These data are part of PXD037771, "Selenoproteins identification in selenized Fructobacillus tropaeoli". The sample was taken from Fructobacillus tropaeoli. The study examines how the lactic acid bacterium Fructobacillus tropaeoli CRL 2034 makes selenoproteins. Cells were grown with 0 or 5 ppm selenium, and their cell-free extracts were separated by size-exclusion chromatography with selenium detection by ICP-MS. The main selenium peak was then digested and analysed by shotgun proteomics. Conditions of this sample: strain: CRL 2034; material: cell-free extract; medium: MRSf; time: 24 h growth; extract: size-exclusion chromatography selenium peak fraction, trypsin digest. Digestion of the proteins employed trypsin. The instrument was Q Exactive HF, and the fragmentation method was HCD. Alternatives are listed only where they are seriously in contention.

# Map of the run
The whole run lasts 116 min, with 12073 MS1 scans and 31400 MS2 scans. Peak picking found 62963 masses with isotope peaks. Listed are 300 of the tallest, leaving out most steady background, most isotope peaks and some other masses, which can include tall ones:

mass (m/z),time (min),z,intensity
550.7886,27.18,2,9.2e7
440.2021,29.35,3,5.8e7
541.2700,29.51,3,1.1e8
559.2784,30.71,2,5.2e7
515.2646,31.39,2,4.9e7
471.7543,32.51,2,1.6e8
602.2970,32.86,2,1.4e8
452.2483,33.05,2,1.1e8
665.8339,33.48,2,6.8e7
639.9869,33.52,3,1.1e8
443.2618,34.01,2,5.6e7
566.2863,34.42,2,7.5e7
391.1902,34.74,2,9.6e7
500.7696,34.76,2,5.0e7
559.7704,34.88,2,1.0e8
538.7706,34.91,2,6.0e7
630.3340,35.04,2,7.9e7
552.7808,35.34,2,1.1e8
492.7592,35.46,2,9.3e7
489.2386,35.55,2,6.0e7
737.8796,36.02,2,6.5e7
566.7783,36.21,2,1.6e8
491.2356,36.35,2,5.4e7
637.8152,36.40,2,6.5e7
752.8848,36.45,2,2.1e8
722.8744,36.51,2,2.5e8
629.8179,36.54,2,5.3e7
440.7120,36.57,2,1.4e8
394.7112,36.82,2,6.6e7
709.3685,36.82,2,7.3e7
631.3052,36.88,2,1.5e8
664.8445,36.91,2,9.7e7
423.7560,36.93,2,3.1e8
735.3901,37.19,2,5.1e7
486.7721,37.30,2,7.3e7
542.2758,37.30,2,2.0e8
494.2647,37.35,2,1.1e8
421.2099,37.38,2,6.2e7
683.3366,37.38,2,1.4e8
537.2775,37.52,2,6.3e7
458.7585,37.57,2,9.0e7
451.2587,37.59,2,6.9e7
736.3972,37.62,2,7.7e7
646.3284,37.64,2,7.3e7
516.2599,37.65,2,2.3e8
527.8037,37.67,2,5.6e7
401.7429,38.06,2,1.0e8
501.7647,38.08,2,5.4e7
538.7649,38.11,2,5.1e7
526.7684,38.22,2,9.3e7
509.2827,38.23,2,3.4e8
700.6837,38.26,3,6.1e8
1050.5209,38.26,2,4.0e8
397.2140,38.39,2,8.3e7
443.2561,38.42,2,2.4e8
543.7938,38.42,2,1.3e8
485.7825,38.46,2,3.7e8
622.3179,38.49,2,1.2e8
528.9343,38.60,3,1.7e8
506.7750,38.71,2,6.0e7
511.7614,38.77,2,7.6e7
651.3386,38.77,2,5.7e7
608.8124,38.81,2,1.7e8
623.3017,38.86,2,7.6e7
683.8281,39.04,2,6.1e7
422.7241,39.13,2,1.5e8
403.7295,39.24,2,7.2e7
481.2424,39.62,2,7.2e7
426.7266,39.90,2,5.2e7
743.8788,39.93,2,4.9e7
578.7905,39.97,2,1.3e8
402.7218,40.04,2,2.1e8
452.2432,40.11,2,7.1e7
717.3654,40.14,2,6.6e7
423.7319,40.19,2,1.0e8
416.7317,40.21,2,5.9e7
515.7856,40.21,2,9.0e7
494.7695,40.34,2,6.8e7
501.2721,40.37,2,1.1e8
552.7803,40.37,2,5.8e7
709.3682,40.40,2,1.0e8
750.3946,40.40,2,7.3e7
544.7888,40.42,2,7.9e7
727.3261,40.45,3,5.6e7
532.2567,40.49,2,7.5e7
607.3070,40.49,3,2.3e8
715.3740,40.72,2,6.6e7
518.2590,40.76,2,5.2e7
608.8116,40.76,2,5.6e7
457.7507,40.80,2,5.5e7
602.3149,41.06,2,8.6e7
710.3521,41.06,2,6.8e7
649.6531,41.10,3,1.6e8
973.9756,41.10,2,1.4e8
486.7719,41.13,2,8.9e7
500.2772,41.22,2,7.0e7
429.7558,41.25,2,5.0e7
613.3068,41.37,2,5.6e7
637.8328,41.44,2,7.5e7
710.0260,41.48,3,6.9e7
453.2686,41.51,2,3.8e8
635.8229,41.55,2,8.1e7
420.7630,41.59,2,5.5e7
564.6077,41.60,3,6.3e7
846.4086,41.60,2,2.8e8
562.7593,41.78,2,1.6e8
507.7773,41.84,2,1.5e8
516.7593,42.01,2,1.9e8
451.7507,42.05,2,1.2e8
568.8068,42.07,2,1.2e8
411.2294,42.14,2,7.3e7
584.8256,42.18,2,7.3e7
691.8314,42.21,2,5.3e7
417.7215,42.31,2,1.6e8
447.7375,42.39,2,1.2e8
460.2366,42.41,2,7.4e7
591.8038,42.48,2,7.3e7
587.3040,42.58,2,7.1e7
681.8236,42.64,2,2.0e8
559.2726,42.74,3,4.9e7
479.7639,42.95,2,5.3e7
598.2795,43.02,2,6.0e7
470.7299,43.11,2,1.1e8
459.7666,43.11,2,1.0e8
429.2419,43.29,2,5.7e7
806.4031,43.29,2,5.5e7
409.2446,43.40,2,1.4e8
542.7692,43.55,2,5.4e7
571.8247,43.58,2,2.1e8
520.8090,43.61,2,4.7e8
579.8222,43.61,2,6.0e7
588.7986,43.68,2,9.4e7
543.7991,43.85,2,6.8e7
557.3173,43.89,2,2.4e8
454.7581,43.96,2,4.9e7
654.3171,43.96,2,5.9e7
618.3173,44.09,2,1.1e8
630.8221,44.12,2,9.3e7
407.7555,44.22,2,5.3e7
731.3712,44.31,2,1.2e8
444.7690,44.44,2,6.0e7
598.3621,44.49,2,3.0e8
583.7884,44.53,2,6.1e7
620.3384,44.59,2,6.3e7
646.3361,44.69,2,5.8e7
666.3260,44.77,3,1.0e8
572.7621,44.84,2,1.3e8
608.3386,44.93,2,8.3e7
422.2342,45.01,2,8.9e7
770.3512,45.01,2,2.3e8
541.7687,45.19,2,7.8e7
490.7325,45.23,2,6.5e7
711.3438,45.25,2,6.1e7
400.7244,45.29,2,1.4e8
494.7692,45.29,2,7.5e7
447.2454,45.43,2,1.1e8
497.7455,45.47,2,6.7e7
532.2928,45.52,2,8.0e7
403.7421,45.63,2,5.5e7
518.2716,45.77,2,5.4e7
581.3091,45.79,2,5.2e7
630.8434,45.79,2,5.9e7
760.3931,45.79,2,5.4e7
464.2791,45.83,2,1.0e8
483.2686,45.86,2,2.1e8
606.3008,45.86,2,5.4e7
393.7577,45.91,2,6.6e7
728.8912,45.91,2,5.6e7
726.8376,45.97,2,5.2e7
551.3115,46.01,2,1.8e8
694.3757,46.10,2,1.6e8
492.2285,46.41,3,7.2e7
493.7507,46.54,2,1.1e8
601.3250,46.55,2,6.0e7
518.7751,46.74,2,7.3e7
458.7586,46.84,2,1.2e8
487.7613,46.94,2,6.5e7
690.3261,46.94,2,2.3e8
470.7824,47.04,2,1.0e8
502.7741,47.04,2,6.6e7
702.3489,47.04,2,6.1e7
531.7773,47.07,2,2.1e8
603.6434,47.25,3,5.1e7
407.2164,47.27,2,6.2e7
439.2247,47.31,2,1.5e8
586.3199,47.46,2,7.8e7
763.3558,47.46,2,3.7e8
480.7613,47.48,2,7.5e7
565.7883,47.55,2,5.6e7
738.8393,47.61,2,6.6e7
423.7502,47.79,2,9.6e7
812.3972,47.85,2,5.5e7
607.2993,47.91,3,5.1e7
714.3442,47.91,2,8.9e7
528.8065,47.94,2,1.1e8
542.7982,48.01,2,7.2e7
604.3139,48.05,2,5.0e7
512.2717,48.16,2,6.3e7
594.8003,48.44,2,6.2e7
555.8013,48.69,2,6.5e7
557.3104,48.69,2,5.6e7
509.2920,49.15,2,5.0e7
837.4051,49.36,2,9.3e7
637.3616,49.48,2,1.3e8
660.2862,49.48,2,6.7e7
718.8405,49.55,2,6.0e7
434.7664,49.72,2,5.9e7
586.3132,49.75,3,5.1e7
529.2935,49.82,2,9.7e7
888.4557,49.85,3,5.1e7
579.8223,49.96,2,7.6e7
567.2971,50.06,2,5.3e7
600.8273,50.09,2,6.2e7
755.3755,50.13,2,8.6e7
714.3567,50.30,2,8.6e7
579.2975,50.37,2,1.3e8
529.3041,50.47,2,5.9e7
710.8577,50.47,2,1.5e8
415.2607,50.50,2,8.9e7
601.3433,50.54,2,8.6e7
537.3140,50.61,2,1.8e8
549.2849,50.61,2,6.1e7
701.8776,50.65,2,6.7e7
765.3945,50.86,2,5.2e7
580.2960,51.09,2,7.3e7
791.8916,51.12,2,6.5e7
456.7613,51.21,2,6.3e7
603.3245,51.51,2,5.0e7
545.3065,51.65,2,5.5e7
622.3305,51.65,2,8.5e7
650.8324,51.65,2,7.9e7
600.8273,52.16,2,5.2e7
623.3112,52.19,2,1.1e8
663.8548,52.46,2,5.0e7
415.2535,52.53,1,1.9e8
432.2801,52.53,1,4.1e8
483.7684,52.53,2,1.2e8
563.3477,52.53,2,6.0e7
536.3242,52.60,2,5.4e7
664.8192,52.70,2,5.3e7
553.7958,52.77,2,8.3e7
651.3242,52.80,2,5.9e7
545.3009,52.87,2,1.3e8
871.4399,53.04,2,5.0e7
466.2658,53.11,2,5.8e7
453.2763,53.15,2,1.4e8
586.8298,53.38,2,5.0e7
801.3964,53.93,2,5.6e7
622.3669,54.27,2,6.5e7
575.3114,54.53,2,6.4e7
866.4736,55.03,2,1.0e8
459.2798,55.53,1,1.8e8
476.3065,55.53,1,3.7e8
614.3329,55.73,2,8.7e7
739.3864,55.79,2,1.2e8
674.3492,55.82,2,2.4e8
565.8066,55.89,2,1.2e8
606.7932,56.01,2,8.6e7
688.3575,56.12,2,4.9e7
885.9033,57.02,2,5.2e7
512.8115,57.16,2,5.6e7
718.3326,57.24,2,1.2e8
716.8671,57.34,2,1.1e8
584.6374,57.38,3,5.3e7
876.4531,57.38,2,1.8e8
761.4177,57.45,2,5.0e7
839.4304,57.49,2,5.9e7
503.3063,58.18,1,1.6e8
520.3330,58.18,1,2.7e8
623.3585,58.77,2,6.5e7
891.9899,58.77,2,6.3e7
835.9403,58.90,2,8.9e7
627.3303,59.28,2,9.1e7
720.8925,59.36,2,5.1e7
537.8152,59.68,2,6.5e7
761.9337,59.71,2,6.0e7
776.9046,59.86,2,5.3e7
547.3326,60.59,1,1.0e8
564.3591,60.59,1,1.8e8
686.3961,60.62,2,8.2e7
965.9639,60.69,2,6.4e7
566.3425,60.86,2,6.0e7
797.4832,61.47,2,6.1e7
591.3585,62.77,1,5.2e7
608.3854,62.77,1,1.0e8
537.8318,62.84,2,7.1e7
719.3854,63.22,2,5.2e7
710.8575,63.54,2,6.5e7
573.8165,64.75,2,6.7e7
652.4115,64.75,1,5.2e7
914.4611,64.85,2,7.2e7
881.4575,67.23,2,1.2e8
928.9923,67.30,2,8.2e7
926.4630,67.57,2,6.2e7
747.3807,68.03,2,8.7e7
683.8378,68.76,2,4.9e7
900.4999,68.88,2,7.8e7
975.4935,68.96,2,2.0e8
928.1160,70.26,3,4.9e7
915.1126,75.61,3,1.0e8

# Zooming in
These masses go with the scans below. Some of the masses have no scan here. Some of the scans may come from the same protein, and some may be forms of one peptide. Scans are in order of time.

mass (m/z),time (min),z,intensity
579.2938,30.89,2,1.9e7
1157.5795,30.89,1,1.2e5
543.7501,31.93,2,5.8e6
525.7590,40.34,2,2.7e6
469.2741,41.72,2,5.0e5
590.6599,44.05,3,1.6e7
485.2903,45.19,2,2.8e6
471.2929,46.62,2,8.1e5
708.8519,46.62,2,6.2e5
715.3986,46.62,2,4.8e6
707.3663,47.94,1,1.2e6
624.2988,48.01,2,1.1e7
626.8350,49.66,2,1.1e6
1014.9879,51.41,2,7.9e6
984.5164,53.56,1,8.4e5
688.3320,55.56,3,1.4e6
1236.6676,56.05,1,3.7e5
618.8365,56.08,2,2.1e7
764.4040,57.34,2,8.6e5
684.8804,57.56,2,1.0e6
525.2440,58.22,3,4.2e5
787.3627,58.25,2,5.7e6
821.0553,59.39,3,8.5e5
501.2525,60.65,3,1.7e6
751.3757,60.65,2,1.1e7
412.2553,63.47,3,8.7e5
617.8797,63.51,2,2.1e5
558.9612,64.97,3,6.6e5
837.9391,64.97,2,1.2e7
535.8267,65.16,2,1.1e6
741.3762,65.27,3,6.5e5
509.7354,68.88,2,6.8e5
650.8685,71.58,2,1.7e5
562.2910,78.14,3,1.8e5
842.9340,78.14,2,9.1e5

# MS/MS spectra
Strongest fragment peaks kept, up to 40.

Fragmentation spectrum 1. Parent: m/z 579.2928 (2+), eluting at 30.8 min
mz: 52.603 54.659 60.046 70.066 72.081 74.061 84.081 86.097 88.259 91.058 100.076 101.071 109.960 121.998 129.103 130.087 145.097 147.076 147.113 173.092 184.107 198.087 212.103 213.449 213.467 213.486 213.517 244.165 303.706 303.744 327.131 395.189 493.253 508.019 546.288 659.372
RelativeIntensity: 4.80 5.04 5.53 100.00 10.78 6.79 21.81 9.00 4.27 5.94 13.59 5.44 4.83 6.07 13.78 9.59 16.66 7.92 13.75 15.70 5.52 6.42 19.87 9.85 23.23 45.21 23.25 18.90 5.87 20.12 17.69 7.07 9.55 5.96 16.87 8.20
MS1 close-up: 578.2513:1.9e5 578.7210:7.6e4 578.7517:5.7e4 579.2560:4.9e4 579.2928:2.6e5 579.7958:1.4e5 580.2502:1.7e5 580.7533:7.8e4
Shortlist:
- ATPNDITSNPK (confident)
Interpreted peaks:
ion	m/z
y1 +K	147.11
y2 +P	244.17
y5 +TSN	546.29
y6 +I	659.37
y9^2+ +PND	493.25
b2 +AT	173.09
y1-H2O	129.10
y1-NH3	130.09
a2	145.10
internal PN-CO	184.11
internal PN	212.10
internal PND	327.13
immonium S	60.05
immonium P	70.07
immonium T	74.06
immonium K-NH3	84.08
immonium L/I	86.10

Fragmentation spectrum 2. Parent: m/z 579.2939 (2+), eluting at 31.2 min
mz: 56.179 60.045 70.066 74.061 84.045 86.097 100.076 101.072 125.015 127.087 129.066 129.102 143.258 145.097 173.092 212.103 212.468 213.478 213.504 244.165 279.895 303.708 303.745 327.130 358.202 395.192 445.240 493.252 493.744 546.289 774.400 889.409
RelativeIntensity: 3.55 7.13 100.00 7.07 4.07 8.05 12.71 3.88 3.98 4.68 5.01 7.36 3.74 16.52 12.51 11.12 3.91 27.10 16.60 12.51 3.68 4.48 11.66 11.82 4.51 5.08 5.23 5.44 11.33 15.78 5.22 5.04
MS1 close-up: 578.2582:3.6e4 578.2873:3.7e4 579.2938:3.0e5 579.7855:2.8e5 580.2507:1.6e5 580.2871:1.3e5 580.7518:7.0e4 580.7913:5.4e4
Same precursor as scan 1 and at about the same time. The peaks in common include scan 1's b2, y2, y5 and y9^2+.
Shortlist:
- ATPNDITSNPK (confident)
Interpreted peaks:
ion	m/z
y2 +PK	244.17
y4 +SN	445.24
y5 +T	546.29
y7 +DI	774.40
y9^2+ +PN	493.25
b2 +AT	173.09
y1-H2O	129.10
a2	145.10
internal PN	212.10
internal PND	327.13
immonium S	60.05
immonium P	70.07
immonium T	74.06
immonium L/I	86.10

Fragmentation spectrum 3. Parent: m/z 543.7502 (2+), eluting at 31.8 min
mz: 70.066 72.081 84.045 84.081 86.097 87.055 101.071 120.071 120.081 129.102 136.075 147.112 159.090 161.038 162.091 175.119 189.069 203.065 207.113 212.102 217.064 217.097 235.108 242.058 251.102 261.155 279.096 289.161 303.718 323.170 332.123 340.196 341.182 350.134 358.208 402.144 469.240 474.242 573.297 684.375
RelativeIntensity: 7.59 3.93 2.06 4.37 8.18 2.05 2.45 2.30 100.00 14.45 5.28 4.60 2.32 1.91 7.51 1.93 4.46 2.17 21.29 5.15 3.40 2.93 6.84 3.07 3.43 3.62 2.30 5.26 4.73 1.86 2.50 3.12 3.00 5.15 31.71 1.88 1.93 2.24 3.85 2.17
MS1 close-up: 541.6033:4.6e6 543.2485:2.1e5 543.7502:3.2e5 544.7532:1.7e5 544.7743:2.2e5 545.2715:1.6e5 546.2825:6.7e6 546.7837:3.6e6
Shortlist:
- FSDYSQPNK picked at isotope +1 (confident)
Interpreted peaks:
ion	m/z
y1 +K	147.11
y2 +N	261.16
y3 +P	358.21
y5 +SQ	573.30
b2 +FS	235.11
b3 +D	350.13
y1-H2O	129.10
y3-H2O	340.20
y3-NH3	341.18
y4-NH3	469.24
b2-H2O	217.10
b3-H2O	332.12
a2	207.11
internal SD	203.07
internal PN	212.10
internal YS	251.10
internal DY	279.10
immonium P	70.07
immonium Q-NH3	84.05
immonium K-NH3	84.08
immonium N	87.06
immonium Q	101.07
immonium F	120.08
immonium Y	136.08

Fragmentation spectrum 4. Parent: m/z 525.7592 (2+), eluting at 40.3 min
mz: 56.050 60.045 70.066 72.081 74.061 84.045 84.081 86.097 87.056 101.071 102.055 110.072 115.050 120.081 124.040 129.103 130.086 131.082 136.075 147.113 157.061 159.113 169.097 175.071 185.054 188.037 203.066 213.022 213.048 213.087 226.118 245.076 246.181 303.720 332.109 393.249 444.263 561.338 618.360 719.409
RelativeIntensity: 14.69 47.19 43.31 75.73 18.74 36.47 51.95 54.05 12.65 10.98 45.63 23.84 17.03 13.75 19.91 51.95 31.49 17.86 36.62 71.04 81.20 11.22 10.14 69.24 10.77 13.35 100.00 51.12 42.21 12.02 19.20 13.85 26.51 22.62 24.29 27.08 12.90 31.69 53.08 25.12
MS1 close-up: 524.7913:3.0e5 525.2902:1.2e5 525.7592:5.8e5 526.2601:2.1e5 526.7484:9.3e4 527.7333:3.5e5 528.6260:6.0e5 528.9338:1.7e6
Shortlist:
- SDETGPAFVK (confident)
Interpreted peaks:
ion	m/z
y1 +K	147.11
y2 +V	246.18
y3 +F	393.25
y5 +PA	561.34
y6 +G	618.36
y7 +T	719.41
b2 +SD	203.07
b3 +E	332.11
y1-H2O	129.10
y1-NH3	130.09
b2-H2O	185.05
a1	60.05
a2	175.07
internal PA	169.10
internal GPA	226.12
internal DE	245.08
immonium P	70.07
immonium V	72.08
immonium T	74.06
immonium E-H2O	84.05
immonium K-NH3	84.08
immonium E	102.06
immonium F	120.08

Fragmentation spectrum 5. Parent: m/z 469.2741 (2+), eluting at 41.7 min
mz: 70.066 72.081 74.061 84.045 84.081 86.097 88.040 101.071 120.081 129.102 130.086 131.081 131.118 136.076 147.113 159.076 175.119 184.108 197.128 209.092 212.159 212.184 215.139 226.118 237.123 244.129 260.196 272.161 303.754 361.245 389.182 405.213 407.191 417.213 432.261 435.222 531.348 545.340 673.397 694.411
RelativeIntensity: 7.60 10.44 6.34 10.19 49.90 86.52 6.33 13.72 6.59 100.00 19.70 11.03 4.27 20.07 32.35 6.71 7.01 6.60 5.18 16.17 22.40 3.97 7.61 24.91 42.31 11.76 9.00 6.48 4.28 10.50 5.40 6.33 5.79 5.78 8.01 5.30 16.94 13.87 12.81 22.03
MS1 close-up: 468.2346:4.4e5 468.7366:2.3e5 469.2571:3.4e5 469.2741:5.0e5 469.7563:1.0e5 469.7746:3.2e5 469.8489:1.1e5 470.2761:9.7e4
Shortlist:
- DKYGITLK (probable)
Interpreted peaks:
ion	m/z
y1 +K	147.11
y2 +L	260.20
y3 +T	361.25
y5 +GI	531.35
y6 +Y	694.41
b2 +DK	244.13
b3 +Y	407.19
y1-H2O	129.10
y1-NH3	130.09
b2-H2O	226.12
b3-H2O	389.18
a1	88.04
internal IT-H2O	197.13
internal IT	215.14
internal GIT	272.16
internal YGIT	435.22
immonium T	74.06
immonium K-NH3	84.08
immonium L/I	86.10
immonium Y	136.08

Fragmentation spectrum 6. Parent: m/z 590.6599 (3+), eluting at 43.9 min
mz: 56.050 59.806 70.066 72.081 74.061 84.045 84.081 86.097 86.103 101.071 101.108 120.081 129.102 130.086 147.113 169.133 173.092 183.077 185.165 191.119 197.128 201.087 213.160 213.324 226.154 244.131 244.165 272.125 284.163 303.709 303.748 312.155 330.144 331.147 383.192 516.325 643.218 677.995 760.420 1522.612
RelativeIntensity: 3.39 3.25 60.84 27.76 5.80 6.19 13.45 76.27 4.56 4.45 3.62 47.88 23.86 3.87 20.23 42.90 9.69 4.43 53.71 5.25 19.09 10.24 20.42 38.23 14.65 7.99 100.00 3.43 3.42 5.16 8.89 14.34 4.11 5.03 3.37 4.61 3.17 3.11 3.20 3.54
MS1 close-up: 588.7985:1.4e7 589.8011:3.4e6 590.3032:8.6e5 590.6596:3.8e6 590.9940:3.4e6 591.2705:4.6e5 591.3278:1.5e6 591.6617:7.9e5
Shortlist:
- IVPVDASQTATSLKDPK (possible)
Interpreted peaks:
ion	m/z
y1 +K	147.11
y1^2+	74.06
y2 +P	244.17
b2 +IV	213.16
y1-H2O	129.10
y1-NH3	130.09
y2-H2O	226.15
a2	185.17
internal VP-CO	169.13
internal TA	173.09
internal VP	197.13
internal KD	244.13
internal PVD	312.16
internal PVDA	383.19
immonium P	70.07
immonium V	72.08
immonium Q-NH3	84.05
immonium K-NH3	84.08
immonium L/I	86.10
immonium Q	101.07
immonium K	101.11

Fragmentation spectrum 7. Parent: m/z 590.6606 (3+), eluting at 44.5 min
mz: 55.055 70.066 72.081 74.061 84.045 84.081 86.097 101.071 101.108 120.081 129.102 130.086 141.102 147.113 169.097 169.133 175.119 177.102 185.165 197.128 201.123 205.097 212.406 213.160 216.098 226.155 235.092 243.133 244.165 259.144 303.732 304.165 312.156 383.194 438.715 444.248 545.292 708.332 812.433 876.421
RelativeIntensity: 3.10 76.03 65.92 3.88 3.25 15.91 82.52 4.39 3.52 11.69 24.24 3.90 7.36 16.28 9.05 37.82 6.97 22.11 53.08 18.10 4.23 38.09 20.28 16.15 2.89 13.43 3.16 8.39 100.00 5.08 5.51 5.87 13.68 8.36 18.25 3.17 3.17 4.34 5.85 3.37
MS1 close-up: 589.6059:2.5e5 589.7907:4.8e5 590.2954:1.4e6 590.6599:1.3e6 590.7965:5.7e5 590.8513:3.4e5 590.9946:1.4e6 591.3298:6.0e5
Shortlist:
- IVPVDASQTATSLKDPK (possible)
Interpreted peaks:
ion	m/z
y1 +K	147.11
y1^2+	74.06
y2 +P	244.17
b2 +IV	213.16
b16^2+	812.43
y1-H2O	129.10
y1-NH3	130.09
y2-H2O	226.16
a2	185.17
internal VP-CO	169.13
internal VP	197.13
internal SL	201.12
internal SQ	216.10
internal PVD	312.16
internal PVDA	383.19
internal SLKD	444.25
immonium P	70.07
immonium V	72.08
immonium Q-NH3	84.05
immonium K-NH3	84.08
immonium L/I	86.10
immonium Q	101.07
immonium K	101.11

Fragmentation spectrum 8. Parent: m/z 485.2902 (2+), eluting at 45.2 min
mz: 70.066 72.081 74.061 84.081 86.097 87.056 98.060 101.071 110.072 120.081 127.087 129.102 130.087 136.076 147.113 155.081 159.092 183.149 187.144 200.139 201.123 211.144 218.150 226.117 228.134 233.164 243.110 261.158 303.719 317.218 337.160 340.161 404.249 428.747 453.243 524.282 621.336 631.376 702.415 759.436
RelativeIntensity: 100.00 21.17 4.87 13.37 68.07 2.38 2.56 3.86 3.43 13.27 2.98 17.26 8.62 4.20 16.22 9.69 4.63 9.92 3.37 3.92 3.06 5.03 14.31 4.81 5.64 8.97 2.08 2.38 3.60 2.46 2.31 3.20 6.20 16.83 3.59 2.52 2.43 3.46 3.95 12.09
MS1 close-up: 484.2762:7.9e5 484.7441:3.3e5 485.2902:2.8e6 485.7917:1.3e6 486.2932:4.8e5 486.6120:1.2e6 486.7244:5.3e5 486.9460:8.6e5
Shortlist:
- LPGANLSVAK (confident)
Interpreted peaks:
ion	m/z
y1 +K	147.11
y2 +A	218.15
y3 +V	317.22
y4 +S	404.25
y6 +NL	631.38
y7 +A	702.42
y8 +G	759.44
y9^2+ +P	428.75
b2 +LP	211.14
b5 +GAN	453.24
y1-H2O	129.10
y1-NH3	130.09
y2-H2O	200.14
y2-NH3	201.12
a2	183.15
internal PG-CO	127.09
internal PG	155.08
internal PGA	226.12
internal NL	228.13
internal GAN	243.11
internal PGAN	340.16
immonium P	70.07
immonium V	72.08
immonium K-NH3	84.08
immonium L/I	86.10
immonium N	87.06

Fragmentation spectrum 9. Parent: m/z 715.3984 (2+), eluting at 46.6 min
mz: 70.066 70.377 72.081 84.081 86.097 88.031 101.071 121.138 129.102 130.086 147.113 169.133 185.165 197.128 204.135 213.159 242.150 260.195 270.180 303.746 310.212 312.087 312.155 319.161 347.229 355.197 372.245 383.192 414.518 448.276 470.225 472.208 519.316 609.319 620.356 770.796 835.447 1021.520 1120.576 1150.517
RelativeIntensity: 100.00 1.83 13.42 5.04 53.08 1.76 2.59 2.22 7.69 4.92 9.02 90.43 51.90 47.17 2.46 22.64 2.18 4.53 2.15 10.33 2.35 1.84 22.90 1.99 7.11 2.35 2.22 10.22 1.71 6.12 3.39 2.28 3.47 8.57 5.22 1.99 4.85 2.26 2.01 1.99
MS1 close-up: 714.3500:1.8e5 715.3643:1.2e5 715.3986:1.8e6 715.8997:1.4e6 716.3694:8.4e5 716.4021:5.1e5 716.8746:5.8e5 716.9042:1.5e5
Shortlist:
- IVPVDASQTATSLK (confident)
Interpreted peaks:
ion	m/z
y1 +K	147.11
y2 +L	260.20
y3 +S	347.23
y4 +T	448.28
y5 +A	519.32
y6 +T	620.36
y8 +SQ	835.45
y10 +DA	1021.52
y11 +V	1120.58
y12^2+ +P	609.32
b2 +IV	213.16
b3 +P	310.21
y1-H2O	129.10
y1-NH3	130.09
a2	185.17
internal VP-CO	169.13
internal VP	197.13
internal PVD	312.16
internal PVDA	383.19
internal PVDAS	470.23
immonium P	70.07
immonium V	72.08
immonium K-NH3	84.08
immonium L/I	86.10
immonium Q	101.07

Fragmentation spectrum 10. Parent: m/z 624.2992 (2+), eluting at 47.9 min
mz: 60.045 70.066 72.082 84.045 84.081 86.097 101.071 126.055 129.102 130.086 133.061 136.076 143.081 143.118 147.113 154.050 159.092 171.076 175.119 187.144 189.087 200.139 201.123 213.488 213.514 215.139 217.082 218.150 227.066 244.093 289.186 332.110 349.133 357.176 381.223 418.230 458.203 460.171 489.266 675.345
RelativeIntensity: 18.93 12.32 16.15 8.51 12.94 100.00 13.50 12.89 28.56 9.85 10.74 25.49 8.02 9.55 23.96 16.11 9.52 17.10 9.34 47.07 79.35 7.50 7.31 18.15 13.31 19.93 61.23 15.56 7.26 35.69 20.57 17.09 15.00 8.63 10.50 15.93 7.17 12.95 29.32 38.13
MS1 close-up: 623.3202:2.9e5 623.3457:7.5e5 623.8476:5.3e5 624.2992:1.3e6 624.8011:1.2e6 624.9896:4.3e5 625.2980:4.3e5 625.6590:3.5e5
Shortlist:
- SEDQIWAEAAK (confident)
Interpreted peaks:
ion	m/z
y1 +K	147.11
y2 +A	218.15
y3 +A	289.19
y4 +E	418.23
y5 +A	489.27
y6 +W	675.35
b2 +SE	217.08
b3 +D	332.11
b4 +Q	460.17
y1-H2O	129.10
y1-NH3	130.09
y2-H2O	200.14
y2-NH3	201.12
a1	60.05
a2	189.09
internal AA	143.08
internal DQ	244.09
internal DQI	357.18
internal WAEA	458.20
immonium E-H2O	84.05
immonium K-NH3	84.08
immonium L/I	86.10
immonium Q	101.07
immonium W	159.09

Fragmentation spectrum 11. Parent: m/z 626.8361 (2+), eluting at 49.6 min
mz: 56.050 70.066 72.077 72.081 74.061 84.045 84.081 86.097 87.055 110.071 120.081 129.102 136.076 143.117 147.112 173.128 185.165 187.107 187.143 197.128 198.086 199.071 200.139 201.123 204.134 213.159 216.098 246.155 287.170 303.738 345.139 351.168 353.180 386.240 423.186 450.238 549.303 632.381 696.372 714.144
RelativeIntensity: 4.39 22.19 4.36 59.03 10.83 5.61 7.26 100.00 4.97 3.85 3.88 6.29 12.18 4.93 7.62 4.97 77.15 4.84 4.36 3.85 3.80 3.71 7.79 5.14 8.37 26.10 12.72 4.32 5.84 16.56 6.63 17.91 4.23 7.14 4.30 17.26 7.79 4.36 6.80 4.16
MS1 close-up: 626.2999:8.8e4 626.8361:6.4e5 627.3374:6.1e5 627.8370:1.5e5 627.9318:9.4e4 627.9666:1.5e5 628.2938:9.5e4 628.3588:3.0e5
Shortlist:
- LVTNEFVVM[Oxidation]GK (confident)
Interpreted peaks:
ion	m/z
y1 +K	147.11
y2 +G	204.13
y3 +M[Oxidation]	351.17
y4 +V	450.24
y5 +V	549.30
y6 +F	696.37
b2 +LV	213.16
y1-H2O	129.10
y2-NH3	187.11
y3-CH4SO	287.17
y4-CH4SO	386.24
a2	185.17
internal VT-CO	173.13
internal TN-H2O	198.09
internal VT	201.12
internal TN	216.10
internal TNE	345.14
immonium V	72.08
immonium T	74.06
immonium E-H2O	84.05
immonium K-NH3	84.08
immonium L/I	86.10
immonium N	87.06
immonium F	120.08

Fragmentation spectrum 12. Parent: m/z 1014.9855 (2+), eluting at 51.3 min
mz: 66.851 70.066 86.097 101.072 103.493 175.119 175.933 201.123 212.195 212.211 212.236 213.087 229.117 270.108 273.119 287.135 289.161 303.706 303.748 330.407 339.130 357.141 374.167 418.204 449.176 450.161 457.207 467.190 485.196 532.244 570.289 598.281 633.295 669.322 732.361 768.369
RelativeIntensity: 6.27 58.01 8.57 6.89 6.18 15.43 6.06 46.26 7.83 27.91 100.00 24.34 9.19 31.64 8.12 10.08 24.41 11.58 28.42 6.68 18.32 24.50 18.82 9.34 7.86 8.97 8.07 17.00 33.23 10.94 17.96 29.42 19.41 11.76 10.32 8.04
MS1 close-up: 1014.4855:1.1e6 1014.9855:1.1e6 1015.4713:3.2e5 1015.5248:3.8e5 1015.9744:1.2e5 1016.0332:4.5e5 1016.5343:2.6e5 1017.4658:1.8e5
Shortlist:
- DIPDGSQIAVANDVTNENR picked at isotope +1 (probable)
Interpreted peaks:
ion	m/z
y1 +R	175.12
y2 +N	289.16
y3 +E	418.20
y4 +N	532.24
y5 +T	633.30
y6 +V	732.36
b2 +DI	229.12
a2	201.12
internal PDG	270.11
internal GSQ	273.12
internal PDGS	357.14
internal PDGSQ	485.20
internal PDGSQI	598.28
immonium P	70.07
immonium L/I	86.10
immonium Q	101.07

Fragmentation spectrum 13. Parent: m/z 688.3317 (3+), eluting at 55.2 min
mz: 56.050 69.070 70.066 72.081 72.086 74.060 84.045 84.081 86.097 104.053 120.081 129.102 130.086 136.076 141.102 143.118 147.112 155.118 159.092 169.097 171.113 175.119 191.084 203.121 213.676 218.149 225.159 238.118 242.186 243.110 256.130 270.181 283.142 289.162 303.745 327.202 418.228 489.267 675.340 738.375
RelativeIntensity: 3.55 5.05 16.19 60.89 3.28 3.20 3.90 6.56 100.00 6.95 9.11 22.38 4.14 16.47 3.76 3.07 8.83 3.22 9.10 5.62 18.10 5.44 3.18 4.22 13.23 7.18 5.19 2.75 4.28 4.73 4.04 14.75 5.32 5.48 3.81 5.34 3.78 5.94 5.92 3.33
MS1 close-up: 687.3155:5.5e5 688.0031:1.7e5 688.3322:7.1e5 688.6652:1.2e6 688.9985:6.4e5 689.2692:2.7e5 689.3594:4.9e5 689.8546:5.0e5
Against scan 10, this peptide measures about 815.39 Da heavier. Recurring here: that scan's y1, y2, y4, y5 and y6.
Shortlist:
- IGVMN[Deamidated]GDKSEDQIWAEAAK (likely)
Interpreted peaks:
ion	m/z
y1 +K	147.11
y1^2+	74.06
y2 +A	218.15
y4 +EA	418.23
y5 +A	489.27
y6 +W	675.34
b2 +IG	171.11
b3 +V	270.18
y1-H2O	129.10
y1-NH3	130.09
a2	143.12
a3	242.19
immonium V	72.08
immonium E-H2O	84.05
immonium K-NH3	84.08
immonium L/I	86.10
immonium M	104.05
immonium W	159.09

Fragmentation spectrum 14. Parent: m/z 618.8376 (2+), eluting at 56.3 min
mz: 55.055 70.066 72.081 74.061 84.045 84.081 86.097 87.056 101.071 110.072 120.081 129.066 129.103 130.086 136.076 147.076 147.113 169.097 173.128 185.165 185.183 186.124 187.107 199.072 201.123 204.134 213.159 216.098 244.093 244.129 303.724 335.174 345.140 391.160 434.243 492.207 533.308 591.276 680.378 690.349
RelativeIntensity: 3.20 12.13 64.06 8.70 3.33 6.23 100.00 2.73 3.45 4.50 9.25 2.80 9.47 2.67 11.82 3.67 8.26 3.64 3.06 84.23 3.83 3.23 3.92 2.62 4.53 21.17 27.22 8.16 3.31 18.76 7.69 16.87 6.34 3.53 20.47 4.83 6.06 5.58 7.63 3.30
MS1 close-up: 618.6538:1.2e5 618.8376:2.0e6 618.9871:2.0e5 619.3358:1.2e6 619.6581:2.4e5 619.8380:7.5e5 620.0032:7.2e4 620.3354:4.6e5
Compared with scan 11, this peptide measures about 16.00 Da lighter. Recurring here: scan 11's b2, y1 and y2. Moved by the same mass: that scan's y3 to 335.17, y4 to 434.24, y5 to 533.31, y6 to 680.38.
Shortlist:
- LVTNEFVVMGK (confident)
Interpreted peaks:
ion	m/z
y1 +K	147.11
y2 +G	204.13
y3 +M	335.17
y4 +V	434.24
y5 +V	533.31
y6 +F	680.38
b2 +LV	213.16
y1-H2O	129.10
y1-NH3	130.09
y2-H2O	186.12
y2-NH3	187.11
a2	185.17
internal VT-CO	173.13
internal VT	201.12
internal TN	216.10
internal NE	244.09
internal TNE	345.14
internal NEF	391.16
internal TNEF	492.21
immonium V	72.08
immonium T	74.06
immonium E-H2O	84.05
immonium K-NH3	84.08
immonium L/I	86.10
immonium N	87.06
immonium F	120.08

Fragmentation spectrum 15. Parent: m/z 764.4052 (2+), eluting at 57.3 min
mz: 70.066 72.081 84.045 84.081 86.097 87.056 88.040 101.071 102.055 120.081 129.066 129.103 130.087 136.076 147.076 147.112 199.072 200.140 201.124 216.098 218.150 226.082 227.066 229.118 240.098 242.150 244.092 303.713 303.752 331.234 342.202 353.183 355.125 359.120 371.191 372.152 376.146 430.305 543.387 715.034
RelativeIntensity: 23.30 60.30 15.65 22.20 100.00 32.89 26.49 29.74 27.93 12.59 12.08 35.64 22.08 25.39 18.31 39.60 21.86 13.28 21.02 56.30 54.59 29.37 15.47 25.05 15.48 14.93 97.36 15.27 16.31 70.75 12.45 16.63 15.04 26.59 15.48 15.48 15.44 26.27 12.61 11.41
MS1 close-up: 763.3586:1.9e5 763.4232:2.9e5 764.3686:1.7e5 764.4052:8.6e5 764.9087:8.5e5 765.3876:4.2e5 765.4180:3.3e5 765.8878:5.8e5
Shortlist:
- NEDQQIEQLVLAK (confident)
Interpreted peaks:
ion	m/z
y1 +K	147.11
y2 +A	218.15
y3 +L	331.23
y4 +V	430.31
y5 +L	543.39
b2 +NE	244.09
b3 +D	359.12
y1-H2O	129.10
y1-NH3	130.09
y2-H2O	200.14
y2-NH3	201.12
b2-H2O	226.08
b2-NH3	227.07
a1	87.06
a2	216.10
internal QI	242.15
internal QIE-H2O	353.18
internal QIE	371.19
internal DQQ	372.15
immonium V	72.08
immonium E-H2O	84.05
immonium K-NH3	84.08
immonium L/I	86.10
immonium D	88.04
immonium Q	101.07
immonium E	102.06

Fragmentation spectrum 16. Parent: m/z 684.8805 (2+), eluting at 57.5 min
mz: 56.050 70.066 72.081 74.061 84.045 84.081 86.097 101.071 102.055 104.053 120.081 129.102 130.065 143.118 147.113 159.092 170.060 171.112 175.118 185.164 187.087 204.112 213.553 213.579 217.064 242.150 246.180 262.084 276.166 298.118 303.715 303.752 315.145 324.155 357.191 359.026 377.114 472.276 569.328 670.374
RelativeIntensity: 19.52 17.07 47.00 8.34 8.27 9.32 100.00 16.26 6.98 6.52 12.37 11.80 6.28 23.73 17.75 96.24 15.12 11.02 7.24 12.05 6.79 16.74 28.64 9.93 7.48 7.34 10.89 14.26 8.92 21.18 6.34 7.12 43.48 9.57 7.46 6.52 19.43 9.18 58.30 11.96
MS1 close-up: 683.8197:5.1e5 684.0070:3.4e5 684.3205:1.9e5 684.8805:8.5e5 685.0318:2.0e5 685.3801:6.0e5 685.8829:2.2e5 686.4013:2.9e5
Shortlist:
- AVWQLTTPPEVK (confident)
Interpreted peaks:
ion	m/z
y1 +K	147.11
y2 +V	246.18
y4 +PE	472.28
y5 +P	569.33
y6 +T	670.37
b2 +AV	171.11
b3 +W	357.19
y1-H2O	129.10
a2	143.12
internal QL	242.15
internal WQ	315.15
internal PPE	324.16
immonium P	70.07
immonium V	72.08
immonium T	74.06
immonium E-H2O	84.05
immonium K-NH3	84.08
immonium L/I	86.10
immonium Q	101.07
immonium E	102.06
immonium W	159.09

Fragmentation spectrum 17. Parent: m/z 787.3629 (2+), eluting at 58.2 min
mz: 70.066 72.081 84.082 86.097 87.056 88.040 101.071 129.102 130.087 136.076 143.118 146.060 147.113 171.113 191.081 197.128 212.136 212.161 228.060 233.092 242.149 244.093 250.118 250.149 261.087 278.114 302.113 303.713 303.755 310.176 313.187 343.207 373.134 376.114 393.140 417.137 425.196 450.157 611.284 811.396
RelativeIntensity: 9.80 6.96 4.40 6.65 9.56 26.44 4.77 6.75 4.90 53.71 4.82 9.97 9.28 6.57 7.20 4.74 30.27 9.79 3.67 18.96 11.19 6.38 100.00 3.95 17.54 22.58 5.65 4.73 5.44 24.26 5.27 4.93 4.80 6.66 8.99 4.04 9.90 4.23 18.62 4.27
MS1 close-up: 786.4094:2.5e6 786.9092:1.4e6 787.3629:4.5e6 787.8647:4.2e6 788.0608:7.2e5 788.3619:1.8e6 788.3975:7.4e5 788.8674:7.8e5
Shortlist:
- NYDGAEITVWDYK (confident)
Interpreted peaks:
ion	m/z
y1 +K	147.11
y2 +Y	310.18
y3 +D	425.20
y4 +W	611.28
y6 +TV	811.40
b2 +NY	278.11
b3 +D	393.14
b4 +G	450.16
y1-H2O	129.10
y1-NH3	130.09
b2-NH3	261.09
b3-NH3	376.11
a1	87.06
a2	250.12
internal DGA	244.09
internal WD	302.11
internal DGAE	373.13
immonium V	72.08
immonium K-NH3	84.08
immonium L/I	86.10
immonium D	88.04
immonium Y	136.08

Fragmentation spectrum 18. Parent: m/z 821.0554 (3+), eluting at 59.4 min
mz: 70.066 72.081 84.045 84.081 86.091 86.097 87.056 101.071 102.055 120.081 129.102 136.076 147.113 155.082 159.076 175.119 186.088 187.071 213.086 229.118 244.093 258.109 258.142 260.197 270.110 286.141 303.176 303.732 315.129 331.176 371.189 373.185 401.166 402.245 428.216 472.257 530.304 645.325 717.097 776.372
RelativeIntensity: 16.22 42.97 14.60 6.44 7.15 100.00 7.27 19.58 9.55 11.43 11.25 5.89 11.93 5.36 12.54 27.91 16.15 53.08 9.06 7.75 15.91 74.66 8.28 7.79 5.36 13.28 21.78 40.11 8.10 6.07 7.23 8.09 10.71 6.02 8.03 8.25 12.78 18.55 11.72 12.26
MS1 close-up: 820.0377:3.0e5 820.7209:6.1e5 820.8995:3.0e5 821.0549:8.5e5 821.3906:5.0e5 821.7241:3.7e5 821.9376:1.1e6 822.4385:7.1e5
Shortlist:
- DAALGPGFAVEEDQGQVMDQVQR picked at isotope +1 (probable)
Interpreted peaks:
ion	m/z
y1 +R	175.12
y2 +Q	303.18
y3 +V	402.25
y4 +Q	530.30
y5 +D	645.33
y6 +M	776.37
b2 +DA	187.07
b3 +A	258.11
b4 +L	371.19
b5 +G	428.22
a2	159.08
internal GP	155.08
internal QG	186.09
internal VE	229.12
internal DQ	244.09
internal PGFA	373.19
internal PGFAV	472.26
immonium P	70.07
immonium V	72.08
immonium E-H2O	84.05
immonium L/I	86.10
immonium Q	101.07
immonium E	102.06
immonium F	120.08

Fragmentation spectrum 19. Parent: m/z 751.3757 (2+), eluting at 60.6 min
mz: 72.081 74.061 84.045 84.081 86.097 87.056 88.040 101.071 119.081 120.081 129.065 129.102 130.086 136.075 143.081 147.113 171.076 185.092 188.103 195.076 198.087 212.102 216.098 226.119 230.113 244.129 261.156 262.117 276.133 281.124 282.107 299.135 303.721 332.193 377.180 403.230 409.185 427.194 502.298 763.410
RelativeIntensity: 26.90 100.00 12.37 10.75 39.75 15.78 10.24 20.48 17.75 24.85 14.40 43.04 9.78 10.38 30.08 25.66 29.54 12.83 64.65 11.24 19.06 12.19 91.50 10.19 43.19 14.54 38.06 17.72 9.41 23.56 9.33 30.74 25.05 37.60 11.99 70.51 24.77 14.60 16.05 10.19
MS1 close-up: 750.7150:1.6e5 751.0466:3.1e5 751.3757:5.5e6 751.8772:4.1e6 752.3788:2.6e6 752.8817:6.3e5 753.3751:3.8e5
Shortlist:
- NTTQFFNFVAANK (confident)
Interpreted peaks:
ion	m/z
y1 +K	147.11
y2 +N	261.16
y3 +A	332.19
y4 +A	403.23
y5 +V	502.30
y7 +NF	763.41
b2 +NT	216.10
y1-H2O	129.10
y1-NH3	130.09
y2-NH3	244.13
b2-H2O	198.09
b3-H2O	299.14
b4-H2O	427.19
a1	87.06
a2	188.10
internal AA	143.08
internal TQ-H2O	212.10
internal TQ	230.11
internal FN	262.12
internal QF	276.13
internal TQF	377.18
internal FFN	409.19
immonium V	72.08
immonium T	74.06
immonium Q-NH3	84.05
immonium K-NH3	84.08
immonium Q	101.07
immonium F	120.08

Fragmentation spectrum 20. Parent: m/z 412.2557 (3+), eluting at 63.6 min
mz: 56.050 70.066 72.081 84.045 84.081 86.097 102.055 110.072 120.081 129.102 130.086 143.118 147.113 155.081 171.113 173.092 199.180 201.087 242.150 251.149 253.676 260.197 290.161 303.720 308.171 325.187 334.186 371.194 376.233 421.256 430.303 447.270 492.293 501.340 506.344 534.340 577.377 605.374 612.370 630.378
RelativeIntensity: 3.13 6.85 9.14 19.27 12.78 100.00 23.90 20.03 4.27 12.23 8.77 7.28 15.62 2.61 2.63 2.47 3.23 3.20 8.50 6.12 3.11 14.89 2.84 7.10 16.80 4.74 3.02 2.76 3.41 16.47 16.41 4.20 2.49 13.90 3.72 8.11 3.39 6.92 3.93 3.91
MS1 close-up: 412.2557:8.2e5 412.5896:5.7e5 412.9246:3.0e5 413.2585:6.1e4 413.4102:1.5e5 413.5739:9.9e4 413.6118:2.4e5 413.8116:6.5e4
Shortlist:
- GIHLLAEAGLIK (confident)
Interpreted peaks:
ion	m/z
y1 +K	147.11
y2 +I	260.20
y4 +GL	430.30
y5 +A	501.34
y6 +E	630.38
b2 +GI	171.11
b3 +H	308.17
b4 +L	421.26
b5 +L	534.34
b6 +A	605.37
y1-H2O	129.10
y1-NH3	130.09
y6-H2O	612.37
b3-H2O	290.16
a2	143.12
a5	506.34
internal AE-CO	173.09
internal AE	201.09
internal AGL	242.15
internal IH	251.15
internal EAGL	371.19
immonium E-H2O	84.05
immonium K-NH3	84.08
immonium L/I	86.10
immonium E	102.06
immonium H	110.07

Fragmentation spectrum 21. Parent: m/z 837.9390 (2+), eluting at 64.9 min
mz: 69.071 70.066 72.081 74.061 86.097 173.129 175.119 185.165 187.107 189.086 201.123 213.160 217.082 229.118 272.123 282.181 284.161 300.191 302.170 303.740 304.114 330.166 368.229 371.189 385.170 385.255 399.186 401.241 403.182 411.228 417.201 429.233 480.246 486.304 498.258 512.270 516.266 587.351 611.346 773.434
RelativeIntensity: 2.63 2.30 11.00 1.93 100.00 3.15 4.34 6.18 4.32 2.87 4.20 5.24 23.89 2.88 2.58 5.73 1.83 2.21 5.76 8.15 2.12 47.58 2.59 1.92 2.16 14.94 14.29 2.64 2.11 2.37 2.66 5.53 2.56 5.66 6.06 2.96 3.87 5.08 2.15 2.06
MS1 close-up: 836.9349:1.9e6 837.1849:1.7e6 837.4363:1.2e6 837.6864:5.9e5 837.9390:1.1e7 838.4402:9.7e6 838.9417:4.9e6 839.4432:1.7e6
Shortlist:
- TDIVSIGDTWTTPLR (confident)
Interpreted peaks:
ion	m/z
y1 +R	175.12
y3 +PL	385.26
y4 +T	486.30
y5 +T	587.35
y6 +W	773.43
b2 +TD	217.08
b3 +I	330.17
b4 +V	429.23
b5 +S	516.27
y3-NH3	368.23
b4-H2O	411.23
b5-H2O	498.26
a1	74.06
a2	189.09
a3	302.17
a4	401.24
internal SI-CO	173.13
internal IV-CO	185.17
internal VS	187.11
internal SI	201.12
internal IV	213.16
internal DI	229.12
internal IVS-H2O	282.18
internal IVS	300.19
immonium P	70.07
immonium V	72.08
immonium L/I	86.10

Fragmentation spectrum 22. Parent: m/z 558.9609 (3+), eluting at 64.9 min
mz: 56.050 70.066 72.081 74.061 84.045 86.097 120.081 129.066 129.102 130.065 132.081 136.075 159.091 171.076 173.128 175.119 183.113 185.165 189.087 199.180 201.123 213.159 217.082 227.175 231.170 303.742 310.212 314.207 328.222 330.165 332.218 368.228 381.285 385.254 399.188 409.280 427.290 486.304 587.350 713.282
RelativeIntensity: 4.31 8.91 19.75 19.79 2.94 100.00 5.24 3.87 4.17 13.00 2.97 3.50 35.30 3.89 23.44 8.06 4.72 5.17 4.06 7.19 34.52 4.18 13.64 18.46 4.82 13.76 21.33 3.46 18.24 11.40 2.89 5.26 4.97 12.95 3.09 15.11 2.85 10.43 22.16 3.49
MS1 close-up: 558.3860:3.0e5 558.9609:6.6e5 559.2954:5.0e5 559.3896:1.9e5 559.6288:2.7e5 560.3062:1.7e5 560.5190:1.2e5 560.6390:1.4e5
Same neutral mass as scan 21, at another charge and at about the same time. Shared peaks include that scan's b2, b3, y1, y3, y4 and y5.
Shortlist:
- TDIVSIGDTWTTPLR (probable)
Interpreted peaks:
ion	m/z
y1 +R	175.12
y3 +PL	385.25
y4 +T	486.30
y5 +T	587.35
b2 +TD	217.08
b3 +I	330.17
y3-NH3	368.23
a1	74.06
a2	189.09
internal SI-CO	173.13
internal SI-H2O	183.11
internal IV-CO	185.17
internal SI	201.12
internal IV	213.16
immonium P	70.07
immonium V	72.08
immonium L/I	86.10
immonium W	159.09

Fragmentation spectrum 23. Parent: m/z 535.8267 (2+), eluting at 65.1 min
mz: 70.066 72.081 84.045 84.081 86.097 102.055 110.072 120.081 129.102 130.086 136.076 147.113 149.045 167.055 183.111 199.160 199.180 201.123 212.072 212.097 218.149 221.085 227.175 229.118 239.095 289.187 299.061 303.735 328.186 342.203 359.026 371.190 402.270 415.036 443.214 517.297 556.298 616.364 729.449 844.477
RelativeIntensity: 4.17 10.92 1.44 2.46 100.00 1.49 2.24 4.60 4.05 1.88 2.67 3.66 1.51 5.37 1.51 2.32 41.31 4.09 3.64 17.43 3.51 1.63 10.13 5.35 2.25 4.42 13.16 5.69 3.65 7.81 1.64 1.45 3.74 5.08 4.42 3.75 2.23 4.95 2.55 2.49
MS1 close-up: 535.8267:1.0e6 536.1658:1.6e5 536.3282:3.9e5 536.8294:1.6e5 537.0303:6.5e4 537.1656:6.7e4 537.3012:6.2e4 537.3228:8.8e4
Shortlist:
- LLDLVDLAAK (confident)
Interpreted peaks:
ion	m/z
y1 +K	147.11
y2 +A	218.15
y3 +A	289.19
y4 +L	402.27
y5 +D	517.30
y6 +V	616.36
y7 +L	729.45
y8 +D	844.48
b2 +LL	227.18
b3 +D	342.20
y1-H2O	129.10
y1-NH3	130.09
y2-NH3	201.12
a2	199.18
internal LD	229.12
internal DLV	328.19
internal DLAA	371.19
internal DLVD	443.21
immonium V	72.08
immonium K-NH3	84.08
immonium L/I	86.10

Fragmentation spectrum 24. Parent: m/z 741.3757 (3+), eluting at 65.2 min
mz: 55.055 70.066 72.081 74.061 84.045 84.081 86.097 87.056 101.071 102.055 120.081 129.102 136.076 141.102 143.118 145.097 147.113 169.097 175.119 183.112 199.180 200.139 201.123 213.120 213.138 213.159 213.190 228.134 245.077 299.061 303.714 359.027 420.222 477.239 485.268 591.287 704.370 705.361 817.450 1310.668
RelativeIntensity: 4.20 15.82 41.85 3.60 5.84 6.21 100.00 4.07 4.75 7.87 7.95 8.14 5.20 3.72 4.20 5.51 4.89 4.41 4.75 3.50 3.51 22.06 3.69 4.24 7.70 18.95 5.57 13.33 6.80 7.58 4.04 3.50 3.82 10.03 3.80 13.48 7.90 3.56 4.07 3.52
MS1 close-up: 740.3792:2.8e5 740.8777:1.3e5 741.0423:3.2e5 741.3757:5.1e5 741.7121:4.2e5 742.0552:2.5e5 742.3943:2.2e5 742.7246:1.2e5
Shortlist: no confident match

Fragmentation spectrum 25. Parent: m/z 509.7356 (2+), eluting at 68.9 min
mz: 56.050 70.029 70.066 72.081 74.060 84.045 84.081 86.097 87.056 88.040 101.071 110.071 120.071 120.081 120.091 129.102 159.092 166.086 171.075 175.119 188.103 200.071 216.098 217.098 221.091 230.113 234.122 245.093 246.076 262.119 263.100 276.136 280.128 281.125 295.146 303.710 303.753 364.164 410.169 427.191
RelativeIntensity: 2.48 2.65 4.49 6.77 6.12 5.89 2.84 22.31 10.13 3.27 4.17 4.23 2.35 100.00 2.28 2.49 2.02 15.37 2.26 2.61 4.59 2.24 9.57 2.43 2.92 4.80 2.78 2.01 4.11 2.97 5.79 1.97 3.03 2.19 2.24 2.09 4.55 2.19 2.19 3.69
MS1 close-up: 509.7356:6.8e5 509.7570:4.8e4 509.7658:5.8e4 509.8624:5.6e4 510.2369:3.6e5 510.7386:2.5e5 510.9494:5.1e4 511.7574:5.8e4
Shortlist:
- NTTQFFNF (probable)
Interpreted peaks:
ion	m/z
y1 +F	166.09
y2 +N	280.13
y3 +F	427.19
b2 +NT	216.10
y2-H2O	262.12
y2-NH3	263.10
y3-NH3	410.17
a1	87.06
a2	188.10
internal TQ	230.11
internal QF	276.14
internal FF	295.15
immonium T	74.06
immonium Q-NH3	84.05
immonium Q	101.07
immonium F	120.08

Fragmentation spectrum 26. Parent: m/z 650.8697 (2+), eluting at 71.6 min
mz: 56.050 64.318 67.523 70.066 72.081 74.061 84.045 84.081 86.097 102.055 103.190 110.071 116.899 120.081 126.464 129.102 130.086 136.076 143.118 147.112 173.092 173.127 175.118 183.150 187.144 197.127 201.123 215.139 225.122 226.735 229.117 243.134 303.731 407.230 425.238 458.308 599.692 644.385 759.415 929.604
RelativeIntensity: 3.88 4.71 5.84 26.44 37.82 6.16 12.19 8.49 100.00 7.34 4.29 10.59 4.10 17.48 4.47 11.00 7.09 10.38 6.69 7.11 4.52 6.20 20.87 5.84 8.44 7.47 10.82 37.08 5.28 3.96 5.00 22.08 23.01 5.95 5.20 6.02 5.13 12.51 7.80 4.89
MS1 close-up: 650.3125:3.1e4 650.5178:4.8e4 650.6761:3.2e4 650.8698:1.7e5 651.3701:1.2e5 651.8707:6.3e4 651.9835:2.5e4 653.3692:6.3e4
Shortlist:
- ELLSVDWGLLR (confident)
Interpreted peaks:
ion	m/z
y1 +R	175.12
y4 +GLL	458.31
y5 +W	644.39
y6 +D	759.42
b2 +EL	243.13
b2-H2O	225.12
b4-H2O	425.24
a1	102.06
a2	215.14
internal LS-CO	173.13
internal LS	201.12
immonium V	72.08
immonium E-H2O	84.05
immonium L/I	86.10

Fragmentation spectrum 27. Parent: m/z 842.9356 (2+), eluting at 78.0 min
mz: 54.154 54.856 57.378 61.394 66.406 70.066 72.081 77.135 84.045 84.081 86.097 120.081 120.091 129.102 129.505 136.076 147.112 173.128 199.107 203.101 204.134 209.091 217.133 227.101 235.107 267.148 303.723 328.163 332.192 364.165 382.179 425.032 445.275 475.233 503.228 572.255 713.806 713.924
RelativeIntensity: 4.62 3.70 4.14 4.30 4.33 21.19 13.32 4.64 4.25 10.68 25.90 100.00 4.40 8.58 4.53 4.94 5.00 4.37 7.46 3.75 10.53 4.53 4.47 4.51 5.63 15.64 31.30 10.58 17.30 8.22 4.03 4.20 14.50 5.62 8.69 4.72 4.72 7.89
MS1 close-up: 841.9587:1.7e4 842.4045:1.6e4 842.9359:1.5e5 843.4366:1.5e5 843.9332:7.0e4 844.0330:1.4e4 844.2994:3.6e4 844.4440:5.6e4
Shortlist:
- EPFFSFLGDSILGAGK (probable)
Interpreted peaks:
ion	m/z
y1 +K	147.11
y2 +G	204.13
y4 +GA	332.19
y5 +L	445.28
b2 +EP	227.10
y1-H2O	129.10
b2-H2O	209.09
b4-H2O	503.23
a2	199.11
internal FS	235.11
immonium P	70.07
immonium E-H2O	84.05
immonium K-NH3	84.08
immonium L/I	86.10
immonium F	120.08

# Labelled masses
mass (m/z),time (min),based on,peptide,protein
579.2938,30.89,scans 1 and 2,ATPNDITSNPK,Lipoprotein (A0A3F3HAB5)
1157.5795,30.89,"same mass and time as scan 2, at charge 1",ATPNDITSNPK,Lipoprotein (A0A3F3HAB5)
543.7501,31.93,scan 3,FSDYSQPNK picked at isotope +1,Lipoprotein (A0A3F3HAB5)
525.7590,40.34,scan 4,SDETGPAFVK,Alpha subunit (Gram-positive type) (PolC) (A0ABM9MN14)
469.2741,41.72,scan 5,DKYGITLK,Lipoprotein (A0A3F3HAB5)
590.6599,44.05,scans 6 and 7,IVPVDASQTATSLKDPK (uncertain),"Lipoprotein (A0A3F3HAB5), if the peptide is right"
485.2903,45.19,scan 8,LPGANLSVAK,Alpha subunit (Gram-positive type) (PolC) (A0ABM9MN14)
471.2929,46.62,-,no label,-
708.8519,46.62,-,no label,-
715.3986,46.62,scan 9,IVPVDASQTATSLK,Lipoprotein (A0A3F3HAB5)
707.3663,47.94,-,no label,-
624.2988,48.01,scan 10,SEDQIWAEAAK,Lipoprotein (A0A3F3HAB5)
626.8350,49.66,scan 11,LVTNEFVVM[Oxidation]GK,CNT family concentrative nucleoside transporter (A0A3F3HG70)
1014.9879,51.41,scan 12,DIPDGSQIAVANDVTNENR picked at isotope +1,Lipoprotein (A0A3F3HAB5)
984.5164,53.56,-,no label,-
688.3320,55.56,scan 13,IGVMN[Deamidated]GDKSEDQIWAEAAK (uncertain),"Lipoprotein (A0A3F3HAB5), if the peptide is right"
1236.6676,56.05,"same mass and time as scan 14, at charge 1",LVTNEFVVMGK,CNT family concentrative nucleoside transporter (A0A3F3HG70)
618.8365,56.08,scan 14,LVTNEFVVMGK,CNT family concentrative nucleoside transporter (A0A3F3HG70)
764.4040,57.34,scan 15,NEDQQIEQLVLAK,Alpha subunit (Gram-positive type) (PolC) (A0ABM9MN14)
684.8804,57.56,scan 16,AVWQLTTPPEVK,Alpha subunit (Gram-positive type) (PolC) (A0ABM9MN14)
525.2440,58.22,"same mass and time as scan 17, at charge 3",NYDGAEITVWDYK,Lipoprotein (A0A3F3HAB5)
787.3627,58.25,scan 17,NYDGAEITVWDYK,Lipoprotein (A0A3F3HAB5)
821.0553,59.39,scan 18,DAALGPGFAVEEDQGQVMDQVQR picked at isotope +1,Alpha subunit (Gram-positive type) (PolC) (A0ABM9MN14)
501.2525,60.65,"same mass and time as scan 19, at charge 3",NTTQFFNFVAANK,Lipoprotein (A0A3F3HAB5)
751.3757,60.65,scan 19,NTTQFFNFVAANK,Lipoprotein (A0A3F3HAB5)
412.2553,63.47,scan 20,GIHLLAEAGLIK,Lipoprotein (A0A3F3HAB5)
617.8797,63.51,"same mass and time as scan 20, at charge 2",GIHLLAEAGLIK,Lipoprotein (A0A3F3HAB5)
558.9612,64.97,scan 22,TDIVSIGDTWTTPLR,Lipoprotein (A0A3F3HAB5)
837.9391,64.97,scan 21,TDIVSIGDTWTTPLR,Lipoprotein (A0A3F3HAB5)
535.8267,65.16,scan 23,LLDLVDLAAK,Alpha subunit (Gram-positive type) (PolC) (A0ABM9MN14)
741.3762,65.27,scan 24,no label,-
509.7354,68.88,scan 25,NTTQFFNF,Lipoprotein (A0A3F3HAB5)
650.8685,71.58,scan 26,ELLSVDWGLLR,Alpha subunit (Gram-positive type) (PolC) (A0ABM9MN14)
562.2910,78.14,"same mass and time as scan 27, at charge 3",EPFFSFLGDSILGAGK,CNT family concentrative nucleoside transporter (A0A3F3HG70)
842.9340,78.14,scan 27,EPFFSFLGDSILGAGK,CNT family concentrative nucleoside transporter (A0A3F3HG70)

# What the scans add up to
- Scans 1, 2, 3, 5, 9, 10, 12, 17, 19, 20, 21, 22 and 25: 11 peptides of Lipoprotein (FTRO_0060640, A0A3F3HAB5). These scans cover residues 45-55, 59-66, 70-78, 105-119, 130-160, 167-177, 181-194, 227-239 and 266-278 of its 279 residues. Scans 6, 7 and 13 may belong here too.
- Scans 4, 8, 15, 16, 18, 23 and 26: 7 peptides of Alpha subunit (Gram-positive type) (PolC) (R53137_KAKDMLNK_00169, A0ABM9MN14). These scans cover residues 181-191, 247-269, 277-288, 330-339, 401-410, 528-537 and 649-661 of its 802 residues.
- Scans 11, 14 and 27: 2 peptides of CNT family concentrative nucleoside transporter (FTRO_0041550, A0A3F3HG70). These scans cover residues 257-272 and 337-347 of its 422 residues.